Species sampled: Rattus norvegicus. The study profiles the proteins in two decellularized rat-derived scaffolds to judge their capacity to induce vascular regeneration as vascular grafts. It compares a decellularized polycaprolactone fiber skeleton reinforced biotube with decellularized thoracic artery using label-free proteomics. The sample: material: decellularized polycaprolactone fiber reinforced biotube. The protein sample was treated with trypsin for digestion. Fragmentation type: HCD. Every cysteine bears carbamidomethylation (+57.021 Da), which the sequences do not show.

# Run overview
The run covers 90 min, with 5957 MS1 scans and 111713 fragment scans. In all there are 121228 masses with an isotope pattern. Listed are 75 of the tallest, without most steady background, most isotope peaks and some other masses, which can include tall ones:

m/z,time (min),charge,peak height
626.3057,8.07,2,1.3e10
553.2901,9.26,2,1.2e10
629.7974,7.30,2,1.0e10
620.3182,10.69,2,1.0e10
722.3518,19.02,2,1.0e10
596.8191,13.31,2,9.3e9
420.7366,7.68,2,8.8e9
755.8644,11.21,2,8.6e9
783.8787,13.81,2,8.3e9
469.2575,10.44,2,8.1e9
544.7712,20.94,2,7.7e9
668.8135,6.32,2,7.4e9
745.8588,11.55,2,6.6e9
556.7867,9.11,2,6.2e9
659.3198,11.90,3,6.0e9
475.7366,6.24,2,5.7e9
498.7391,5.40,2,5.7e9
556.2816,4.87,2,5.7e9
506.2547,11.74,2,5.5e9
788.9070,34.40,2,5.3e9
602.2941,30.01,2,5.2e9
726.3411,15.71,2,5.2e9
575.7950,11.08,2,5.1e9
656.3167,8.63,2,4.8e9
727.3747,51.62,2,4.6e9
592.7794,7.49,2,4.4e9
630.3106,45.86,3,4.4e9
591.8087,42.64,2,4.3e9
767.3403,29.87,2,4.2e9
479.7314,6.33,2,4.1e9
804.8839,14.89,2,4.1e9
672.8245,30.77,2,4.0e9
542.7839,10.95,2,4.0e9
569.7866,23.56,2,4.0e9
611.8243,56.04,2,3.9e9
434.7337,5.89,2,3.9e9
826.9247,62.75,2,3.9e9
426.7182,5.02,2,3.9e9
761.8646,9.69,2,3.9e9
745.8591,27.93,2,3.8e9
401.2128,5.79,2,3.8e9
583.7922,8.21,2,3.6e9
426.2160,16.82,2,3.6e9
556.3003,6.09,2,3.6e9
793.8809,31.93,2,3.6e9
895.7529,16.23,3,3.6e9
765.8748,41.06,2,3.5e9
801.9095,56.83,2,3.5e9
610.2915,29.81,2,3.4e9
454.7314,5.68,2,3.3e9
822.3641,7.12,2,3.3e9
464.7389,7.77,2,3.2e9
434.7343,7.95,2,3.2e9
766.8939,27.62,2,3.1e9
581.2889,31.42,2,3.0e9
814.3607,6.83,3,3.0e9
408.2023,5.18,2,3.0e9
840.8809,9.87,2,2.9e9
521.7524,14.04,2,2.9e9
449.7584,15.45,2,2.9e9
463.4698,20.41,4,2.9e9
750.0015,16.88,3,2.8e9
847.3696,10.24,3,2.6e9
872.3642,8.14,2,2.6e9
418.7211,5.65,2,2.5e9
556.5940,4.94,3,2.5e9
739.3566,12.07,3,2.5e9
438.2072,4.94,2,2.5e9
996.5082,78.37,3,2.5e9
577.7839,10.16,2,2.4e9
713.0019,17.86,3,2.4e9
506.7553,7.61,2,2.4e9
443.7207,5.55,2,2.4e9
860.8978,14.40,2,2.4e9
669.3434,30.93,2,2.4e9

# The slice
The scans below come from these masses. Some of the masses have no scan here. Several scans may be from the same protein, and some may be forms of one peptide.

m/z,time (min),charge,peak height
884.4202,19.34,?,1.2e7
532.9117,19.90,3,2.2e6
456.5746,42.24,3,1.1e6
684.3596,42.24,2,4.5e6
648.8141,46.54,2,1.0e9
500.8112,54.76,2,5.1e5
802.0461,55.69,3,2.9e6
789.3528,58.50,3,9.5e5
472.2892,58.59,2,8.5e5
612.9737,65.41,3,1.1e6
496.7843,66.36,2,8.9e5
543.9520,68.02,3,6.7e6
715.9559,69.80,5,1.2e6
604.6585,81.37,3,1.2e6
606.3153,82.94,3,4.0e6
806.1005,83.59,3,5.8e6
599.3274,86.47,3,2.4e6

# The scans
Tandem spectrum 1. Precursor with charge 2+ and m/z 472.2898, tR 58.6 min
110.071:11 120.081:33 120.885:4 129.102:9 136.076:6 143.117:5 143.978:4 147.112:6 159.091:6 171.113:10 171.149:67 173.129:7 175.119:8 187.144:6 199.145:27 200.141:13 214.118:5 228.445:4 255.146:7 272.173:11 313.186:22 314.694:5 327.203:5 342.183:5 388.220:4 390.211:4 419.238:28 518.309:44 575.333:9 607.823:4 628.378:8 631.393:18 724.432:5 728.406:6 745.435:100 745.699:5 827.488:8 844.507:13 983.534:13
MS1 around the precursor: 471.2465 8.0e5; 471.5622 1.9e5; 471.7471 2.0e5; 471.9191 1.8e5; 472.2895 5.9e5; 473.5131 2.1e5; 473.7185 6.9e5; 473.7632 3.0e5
Call: VVNLVFPR 0.99
Fragment annotation: F immonium 120.08; a2 171.15; y1 175.12; b2 199.15; int VN 214.12; y2-NH3 255.15; y2 272.17; b3 313.19; int VNL 327.20; y3 419.24; y4 518.31; y5 631.39; y6-NH3 728.41; y6 745.44; y7-NH3 827.49; y7 844.51

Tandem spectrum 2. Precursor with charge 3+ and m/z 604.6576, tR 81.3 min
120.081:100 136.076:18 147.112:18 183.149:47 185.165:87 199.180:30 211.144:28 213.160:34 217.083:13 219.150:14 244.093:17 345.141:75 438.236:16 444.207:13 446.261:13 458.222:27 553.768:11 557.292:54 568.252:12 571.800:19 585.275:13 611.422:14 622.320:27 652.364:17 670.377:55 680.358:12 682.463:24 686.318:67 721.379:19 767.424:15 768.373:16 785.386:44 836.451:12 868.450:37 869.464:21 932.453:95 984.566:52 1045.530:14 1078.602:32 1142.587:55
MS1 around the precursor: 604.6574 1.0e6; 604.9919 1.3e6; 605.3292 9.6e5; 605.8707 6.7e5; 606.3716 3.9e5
Call: VITDQIPIFVTM(ox)YQK 0.99
Fragment annotation: F immonium 120.08; Y immonium 136.08; y1 147.11; int IP-CO 183.15; a2 185.17; int IP 211.14; b2 213.16; int TD 217.08; int DQ 244.09; int TDQ 345.14; y3 438.24; y7-NH3^2 458.22; b5 557.29; y9^2 571.80; y4 585.28; y5-CH4SO 622.32; b6-H2O 652.36; b6 670.38; y5 686.32; b7 767.42; y6 785.39; y7-CH4SO 868.45; y7 932.45; y8 1045.53; y9 1142.59

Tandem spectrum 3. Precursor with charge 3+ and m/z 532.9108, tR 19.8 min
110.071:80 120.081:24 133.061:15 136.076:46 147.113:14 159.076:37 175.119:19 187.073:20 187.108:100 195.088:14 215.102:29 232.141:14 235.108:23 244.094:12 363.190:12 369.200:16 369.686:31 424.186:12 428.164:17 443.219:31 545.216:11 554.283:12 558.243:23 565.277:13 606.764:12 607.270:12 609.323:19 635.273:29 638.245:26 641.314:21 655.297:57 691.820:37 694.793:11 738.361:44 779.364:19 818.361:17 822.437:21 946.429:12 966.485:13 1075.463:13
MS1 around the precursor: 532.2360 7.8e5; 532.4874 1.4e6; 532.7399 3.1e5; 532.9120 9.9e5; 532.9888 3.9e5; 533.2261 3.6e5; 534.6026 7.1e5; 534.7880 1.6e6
Call: DVLGHEQYPDHMR 0.99
Fragment annotation: H immonium 110.07; Y immonium 136.08; y1 175.12; a2 187.11; int GH 195.09; b2 215.10; y3 443.22; y4 558.24; y9^2 606.76; y9^2+i 607.27; y10^2 635.27; y5 655.30; y11^2 691.82; b7 779.36; y6 818.36; y7 946.43; y8 1075.46
Apparently also in the isolation window: DASFHCAAHYDLPSGQHGR, 4+, precursor 532.24. Ions: b2 187.07; y2 232.14; y3 369.20; y5 554.28; y6 641.31; y7 738.36

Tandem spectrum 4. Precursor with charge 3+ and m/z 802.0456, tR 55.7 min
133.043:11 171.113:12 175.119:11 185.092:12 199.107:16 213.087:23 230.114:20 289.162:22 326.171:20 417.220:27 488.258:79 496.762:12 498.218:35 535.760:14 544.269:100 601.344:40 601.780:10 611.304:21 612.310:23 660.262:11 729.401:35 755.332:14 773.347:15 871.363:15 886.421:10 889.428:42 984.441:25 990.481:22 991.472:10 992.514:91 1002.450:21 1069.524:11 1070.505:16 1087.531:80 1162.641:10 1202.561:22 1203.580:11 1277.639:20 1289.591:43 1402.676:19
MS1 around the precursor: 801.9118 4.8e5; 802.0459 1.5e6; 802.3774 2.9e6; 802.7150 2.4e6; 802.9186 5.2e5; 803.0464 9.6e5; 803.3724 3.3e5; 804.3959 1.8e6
Call: GATPTEACTIISDPTCQIAQNR 0.99
Fragment annotation: C(cam) immonium 133.04; int TP-CO 171.11; y1 175.12; int DP-CO 185.09; int TP 199.11; int DP 213.09; b3 230.11; y2 289.16; y3 417.22; y4 488.26; y9-NH3^2 535.76; y9^2 544.27; y5 601.34; y10^2 601.78; int PTEACT 660.26; y6 729.40; b9-H2O 871.36; y7 889.43; b10-H2O 984.44; y8 990.48; b10 1002.45; y9-H2O 1069.52; y9-NH3 1070.51; y9 1087.53; b12 1202.56; y11 1289.59; y12 1402.68

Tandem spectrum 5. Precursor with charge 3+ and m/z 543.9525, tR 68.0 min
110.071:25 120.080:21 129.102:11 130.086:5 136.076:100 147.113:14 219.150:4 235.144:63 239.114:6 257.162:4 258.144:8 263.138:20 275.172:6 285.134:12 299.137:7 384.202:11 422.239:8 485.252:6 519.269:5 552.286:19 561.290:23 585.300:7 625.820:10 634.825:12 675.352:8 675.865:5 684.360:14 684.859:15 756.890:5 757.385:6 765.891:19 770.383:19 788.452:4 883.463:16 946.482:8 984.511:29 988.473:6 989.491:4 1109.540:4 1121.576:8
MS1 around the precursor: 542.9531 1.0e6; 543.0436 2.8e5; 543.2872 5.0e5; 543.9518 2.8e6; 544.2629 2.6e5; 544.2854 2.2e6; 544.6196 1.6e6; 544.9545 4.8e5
Call: VYVFHTLGQYFQK 0.99
Fragment annotation: H immonium 110.07; F immonium 120.08; y1-H2O 129.10; y1-NH3 130.09; Y immonium 136.08; y1 147.11; a2 235.14; int HT 239.11; y2-H2O 257.16; y2-NH3 258.14; b2 263.14; y2 275.17; int FH 285.13; int VFH 384.20; y3 422.24; int VFHT 485.25; y9-H2O^2 552.29; y9^2 561.29; y4 585.30; y10-H2O^2 625.82; y10^2 634.83; y11-H2O^2 675.35; y11^2 684.36; y11^2+i 684.86; y12-H2O^2 756.89; y12-NH3^2 757.39; y12^2 765.89; y6 770.38; y7 883.46; y8 984.51; y9 1121.58

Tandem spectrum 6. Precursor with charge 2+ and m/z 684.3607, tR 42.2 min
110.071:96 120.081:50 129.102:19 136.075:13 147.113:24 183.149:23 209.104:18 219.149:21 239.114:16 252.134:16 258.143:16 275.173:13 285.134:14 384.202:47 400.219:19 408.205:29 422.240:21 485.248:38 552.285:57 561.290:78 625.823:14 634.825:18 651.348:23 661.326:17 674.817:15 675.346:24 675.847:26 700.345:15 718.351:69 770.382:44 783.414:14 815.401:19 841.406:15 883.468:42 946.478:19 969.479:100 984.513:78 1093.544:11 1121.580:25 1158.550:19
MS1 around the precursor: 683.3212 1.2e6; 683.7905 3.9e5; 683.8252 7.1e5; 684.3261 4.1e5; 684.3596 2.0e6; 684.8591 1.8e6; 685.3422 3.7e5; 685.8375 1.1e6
Relative to scan 5, the neutral mass is about 262.13 Da lighter. Recurring here: that scan's y2, y3, y6, y7, y8, y9, y9^2 and y10^2.
Call: VFHTLGQYFQK 0.99
Fragment annotation: H immonium 110.07; F immonium 120.08; y1-H2O 129.10; Y immonium 136.08; y1 147.11; a2 219.15; int HT 239.11; y2-NH3 258.14; y2 275.17; int FH 285.13; b3 384.20; int TLGQ 400.22; y3 422.24; b4 485.25; y9-H2O^2 552.29; y9^2 561.29; y10-H2O^2 625.82; y10^2 634.83; p-NH3^2 675.85; y6 770.38; b7 783.41; y7 883.47; b8 946.48; y8 984.51; b9 1093.54; y9 1121.58

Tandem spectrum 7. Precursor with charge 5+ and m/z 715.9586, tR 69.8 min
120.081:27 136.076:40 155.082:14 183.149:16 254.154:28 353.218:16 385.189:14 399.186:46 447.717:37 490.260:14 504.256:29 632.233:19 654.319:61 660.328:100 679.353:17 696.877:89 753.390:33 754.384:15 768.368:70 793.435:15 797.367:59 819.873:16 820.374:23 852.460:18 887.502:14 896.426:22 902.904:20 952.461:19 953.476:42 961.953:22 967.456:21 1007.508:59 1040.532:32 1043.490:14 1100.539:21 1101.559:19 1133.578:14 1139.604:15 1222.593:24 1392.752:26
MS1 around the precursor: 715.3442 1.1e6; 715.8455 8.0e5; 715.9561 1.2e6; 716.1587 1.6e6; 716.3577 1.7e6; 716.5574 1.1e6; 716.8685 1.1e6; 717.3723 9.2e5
Call: RPHDYQPLPGM(ox)SENPSVYVPGVVSTVVPDSAHK 0.90
Fragment annotation: Y immonium 136.08; int PG 155.08; int VPGV 353.22; b6^2 399.19; b7^2 447.72; b8^2 504.26; int PGM(ox)SEN 632.23; y6 654.32; y14^2 696.88; y7 753.39; b6 797.37; b14^2 819.87; b14^2+i 820.37; y8 852.46; b16-H2O^2 902.90; b8 1007.51; y10 1040.53; y11 1139.60; y14 1392.75

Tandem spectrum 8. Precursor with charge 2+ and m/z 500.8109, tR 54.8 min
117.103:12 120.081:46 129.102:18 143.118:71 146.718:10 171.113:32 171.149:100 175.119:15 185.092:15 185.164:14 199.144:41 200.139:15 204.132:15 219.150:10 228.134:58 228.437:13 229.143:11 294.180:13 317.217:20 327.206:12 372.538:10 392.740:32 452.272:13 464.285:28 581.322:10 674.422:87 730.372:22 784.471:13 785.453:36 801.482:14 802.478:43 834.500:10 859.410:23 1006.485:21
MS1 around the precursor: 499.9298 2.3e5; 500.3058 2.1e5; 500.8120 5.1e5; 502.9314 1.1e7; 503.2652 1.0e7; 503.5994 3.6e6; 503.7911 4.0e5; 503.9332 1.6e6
Call: VVQPIFLGK 0.99
Fragment annotation: F immonium 120.08; y1-H2O 129.10; int LG-CO 143.12; int LG 171.11; a2 171.15; b2 199.14; int VQ-CO 200.14; y2 204.13; int VQ 228.13; y3 317.22; b3 327.21; y4 464.29; y6 674.42; y7-NH3 785.45; y7 802.48

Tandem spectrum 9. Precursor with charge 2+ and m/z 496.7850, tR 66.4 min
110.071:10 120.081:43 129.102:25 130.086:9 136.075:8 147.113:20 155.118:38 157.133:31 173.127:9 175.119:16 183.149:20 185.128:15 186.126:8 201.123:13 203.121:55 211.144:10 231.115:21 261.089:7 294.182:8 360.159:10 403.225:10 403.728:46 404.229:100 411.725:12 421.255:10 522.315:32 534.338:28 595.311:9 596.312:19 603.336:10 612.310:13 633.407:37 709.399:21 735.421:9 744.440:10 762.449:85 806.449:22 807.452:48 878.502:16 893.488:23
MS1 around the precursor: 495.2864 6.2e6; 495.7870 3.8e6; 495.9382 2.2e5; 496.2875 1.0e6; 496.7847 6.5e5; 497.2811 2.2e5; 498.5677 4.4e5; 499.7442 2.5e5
Call: VMEVIVFR 0.99
Fragment annotation: F immonium 120.08; y1 175.12; a2 203.12; b2 231.12; int ME 261.09; b3 360.16; y3-NH3 404.23; y3 421.26; y4 534.34; y5 633.41; y6-H2O 744.44; y6 762.45; y7 893.49

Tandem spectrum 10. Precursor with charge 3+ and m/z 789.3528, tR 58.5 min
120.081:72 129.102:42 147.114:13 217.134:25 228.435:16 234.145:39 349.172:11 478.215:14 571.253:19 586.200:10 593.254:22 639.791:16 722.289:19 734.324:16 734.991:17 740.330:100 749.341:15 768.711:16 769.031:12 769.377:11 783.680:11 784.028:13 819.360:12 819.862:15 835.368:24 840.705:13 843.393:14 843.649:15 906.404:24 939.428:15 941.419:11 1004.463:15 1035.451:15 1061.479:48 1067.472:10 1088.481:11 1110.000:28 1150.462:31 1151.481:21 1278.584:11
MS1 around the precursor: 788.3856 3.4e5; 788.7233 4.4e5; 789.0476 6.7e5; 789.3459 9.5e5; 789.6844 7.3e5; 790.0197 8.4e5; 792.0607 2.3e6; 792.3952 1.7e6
Call: FPDEDEILEKDEALEDEDSK 0.99
Fragment annotation: F immonium 120.08; y1-H2O 129.10; y1 147.11; a2 217.13; y2 234.15; y3 349.17; y4 478.22; int PDEDE 586.20; y11^2 639.79; y6 722.29; y19^3 740.33; p-NH3^3 783.68; y7 835.37; y8 906.40; y16^2 939.43; b8-H2O 941.42; y9 1035.45; y18^2 1061.48; b9 1088.48; y19^2 1110.00; y10 1150.46; y11 1278.58

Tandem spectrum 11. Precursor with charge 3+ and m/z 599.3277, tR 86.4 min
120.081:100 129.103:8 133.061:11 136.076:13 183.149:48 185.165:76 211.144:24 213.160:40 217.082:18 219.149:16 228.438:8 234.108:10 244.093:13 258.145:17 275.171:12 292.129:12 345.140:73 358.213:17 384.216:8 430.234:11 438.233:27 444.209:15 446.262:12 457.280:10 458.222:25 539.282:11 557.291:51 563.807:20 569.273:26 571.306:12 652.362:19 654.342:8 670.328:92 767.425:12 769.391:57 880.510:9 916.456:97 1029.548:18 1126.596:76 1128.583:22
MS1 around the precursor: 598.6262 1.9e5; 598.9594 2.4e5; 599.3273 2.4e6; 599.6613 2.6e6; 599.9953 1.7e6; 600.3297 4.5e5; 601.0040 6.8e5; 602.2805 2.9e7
Relative to scan 2, this peptide measures about 15.99 Da lighter. The peaks in common include that scan's b2, b5, b7 and y3. Moved by the same mass: scan 2's y4 to 569.27, y5 to 670.33, y6 to 769.39, y7 to 916.46, y8 to 1029.55.
Call: VITDQIPIFVTMYQK 0.99
Fragment annotation: F immonium 120.08; y1-H2O 129.10; Y immonium 136.08; int IP-CO 183.15; a2 185.17; int IP 211.14; b2 213.16; int TD 217.08; int DQ 244.09; y2-NH3 258.15; y2 275.17; int YQ 292.13; int TDQ 345.14; int PIF 358.21; y3 438.23; int PIFV 457.28; int ITDQ 458.22; b5-H2O 539.28; b5 557.29; y9^2 563.81; y4 569.27; b6-H2O 652.36; y5 670.33; b7 767.43; y6 769.39; b8 880.51; y7 916.46; y8 1029.55; y9 1126.60

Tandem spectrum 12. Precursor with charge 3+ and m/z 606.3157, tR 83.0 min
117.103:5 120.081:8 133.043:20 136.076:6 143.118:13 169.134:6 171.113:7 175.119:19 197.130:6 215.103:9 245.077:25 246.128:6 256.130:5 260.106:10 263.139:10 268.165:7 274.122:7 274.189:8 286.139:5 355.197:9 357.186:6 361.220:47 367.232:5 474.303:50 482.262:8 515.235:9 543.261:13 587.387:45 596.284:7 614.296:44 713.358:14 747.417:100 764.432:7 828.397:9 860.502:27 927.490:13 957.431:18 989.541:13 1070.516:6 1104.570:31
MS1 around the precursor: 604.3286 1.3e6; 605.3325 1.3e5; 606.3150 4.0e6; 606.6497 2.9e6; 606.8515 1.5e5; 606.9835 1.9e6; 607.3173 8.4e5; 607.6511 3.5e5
Call: VCSPVAVDELCLLSVR 0.99
Fragment annotation: C(cam) immonium 133.04; int VA-CO 143.12; int PV-CO 169.13; int VA 171.11; y1 175.12; int PV 197.13; int VD 215.10; int DE 245.08; int LC-CO 246.13; b2 260.11; int PVA 268.17; int LC 274.12; y2 274.19; int AVD 286.14; int SPVA 355.20; y3 361.22; int PVAV 367.23; y4 474.30; int PVAVD 482.26; b5 543.26; y5 587.39; b6-H2O 596.28; b6 614.30; b7 713.36; y6 747.42; b8 828.40; y7 860.50; b9 957.43; y8 989.54; b10 1070.52; y9 1104.57

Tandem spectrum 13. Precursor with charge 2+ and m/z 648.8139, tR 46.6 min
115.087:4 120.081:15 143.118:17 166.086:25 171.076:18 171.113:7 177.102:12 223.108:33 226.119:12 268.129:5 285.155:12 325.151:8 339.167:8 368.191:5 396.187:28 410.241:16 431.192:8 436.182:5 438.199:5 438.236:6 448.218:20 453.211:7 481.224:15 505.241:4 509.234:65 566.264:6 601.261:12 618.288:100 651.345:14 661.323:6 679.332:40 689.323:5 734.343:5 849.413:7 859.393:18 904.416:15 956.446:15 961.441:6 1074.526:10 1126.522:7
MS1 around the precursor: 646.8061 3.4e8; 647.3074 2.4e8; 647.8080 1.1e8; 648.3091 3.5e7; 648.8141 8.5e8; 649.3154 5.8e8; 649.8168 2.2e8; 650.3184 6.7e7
Call: KLTDACSGLQGF 0.45; alternatively KLTDACSGQLGF 0.10
Fragment annotation, assuming the first: F immonium 120.08; y1 166.09; y2 223.11; b6 689.32; b10 1074.53

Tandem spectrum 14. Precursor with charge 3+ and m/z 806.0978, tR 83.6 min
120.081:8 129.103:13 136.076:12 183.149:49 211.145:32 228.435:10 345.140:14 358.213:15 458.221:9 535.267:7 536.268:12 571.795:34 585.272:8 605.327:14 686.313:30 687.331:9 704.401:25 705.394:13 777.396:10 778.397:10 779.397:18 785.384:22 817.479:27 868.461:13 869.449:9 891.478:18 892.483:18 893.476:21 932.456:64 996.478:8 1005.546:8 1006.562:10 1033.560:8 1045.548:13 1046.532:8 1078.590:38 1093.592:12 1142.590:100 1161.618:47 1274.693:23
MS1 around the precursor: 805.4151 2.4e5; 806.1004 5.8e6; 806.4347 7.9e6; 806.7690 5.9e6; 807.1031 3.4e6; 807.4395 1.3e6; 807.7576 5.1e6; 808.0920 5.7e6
Against scan 2, the neutral mass is about 604.32 Da heavier. Recurring here: scan 2's y4, y5, y6, y7, y8, y9 and y9^2. Moved by the same mass: scan 2's b2 to 817.48 (b7 here), b5 to 1161.62 (b10 here), b6 to 1274.69 (b11 here).
Call: VKDVYVITDQIPIFVTM(ox)YQK 0.99
Fragment annotation: F immonium 120.08; y1-H2O 129.10; Y immonium 136.08; b2-NH3 211.15; int TDQ 345.14; int PIF 358.21; y7-NH3^2 458.22; y9^2 571.80; y4 585.27; b5 605.33; y5 686.31; b6 704.40; y6 785.38; b7 817.48; y7-CH4SO 868.46; y7 932.46; b9 1033.56; y8 1045.55; y9-CH4SO 1078.59; y9 1142.59; b10 1161.62; b11 1274.69

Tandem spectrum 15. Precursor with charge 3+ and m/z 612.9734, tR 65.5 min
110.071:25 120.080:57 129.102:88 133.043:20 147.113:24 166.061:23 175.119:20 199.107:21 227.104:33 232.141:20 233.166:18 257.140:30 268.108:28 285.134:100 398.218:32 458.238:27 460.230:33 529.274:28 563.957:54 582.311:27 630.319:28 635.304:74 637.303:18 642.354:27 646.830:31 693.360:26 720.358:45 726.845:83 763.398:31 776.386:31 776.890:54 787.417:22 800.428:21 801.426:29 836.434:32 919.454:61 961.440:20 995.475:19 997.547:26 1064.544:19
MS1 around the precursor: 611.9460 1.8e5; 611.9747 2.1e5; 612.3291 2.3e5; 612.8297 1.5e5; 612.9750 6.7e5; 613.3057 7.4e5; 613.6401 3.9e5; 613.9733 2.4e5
Call: FHIFTEDALKPEFDK 0.90
Fragment annotation: H immonium 110.07; F immonium 120.08; y1-H2O 129.10; y1 147.11; a2 257.14; b2 285.13; b3 398.22; y14^3 563.96; y5 635.30; y12^2 720.36; y6 763.40; y13^2 776.89; b8 961.44

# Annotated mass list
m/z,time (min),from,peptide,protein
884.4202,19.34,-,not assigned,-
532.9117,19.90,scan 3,DVLGHEQYPDHMR,Gpnmb
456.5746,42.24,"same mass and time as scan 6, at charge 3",VFHTLGQYFQK,Gpnmb
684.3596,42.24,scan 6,VFHTLGQYFQK,Gpnmb
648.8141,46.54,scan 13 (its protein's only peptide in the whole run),KLTDACSGLQGF (only a guess),"Tuba8, if the peptide is right (rests on one peptide)"
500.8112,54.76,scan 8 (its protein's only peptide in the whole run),VVQPIFLGK,Abcc4 (rests on one peptide)
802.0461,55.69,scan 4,GATPTEACTIISDPTCQIAQNR,Gpnmb
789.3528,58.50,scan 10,FPDEDEILEKDEALEDEDSK,Eif2s2
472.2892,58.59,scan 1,VVNLVFPR,Gpnmb
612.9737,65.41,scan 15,FHIFTEDALKPEFDK,Gxylt2
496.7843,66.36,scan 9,VMEVIVFR,Gpnmb
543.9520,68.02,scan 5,VYVFHTLGQYFQK,Gpnmb
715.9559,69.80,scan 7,RPHDYQPLPGM(ox)SENPSVYVPGVVSTVVPDSAHK,U2af2
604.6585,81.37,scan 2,VITDQIPIFVTM(ox)YQK,Gpnmb
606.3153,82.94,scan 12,VCSPVAVDELCLLSVR,Gpnmb
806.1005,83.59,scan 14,VKDVYVITDQIPIFVTM(ox)YQK,Gpnmb
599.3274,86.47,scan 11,VITDQIPIFVTMYQK,Gpnmb

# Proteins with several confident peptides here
- Scans 1, 2, 3, 4, 5, 6, 9, 11, 12 and 14: 9 peptides of Transmembrane glycoprotein NMB (Gpnmb, Q6P7C7). These scans cover residues 27-39, 97-104, 174-186, 207-214, 226-245 and 420-457 of its 572 residues.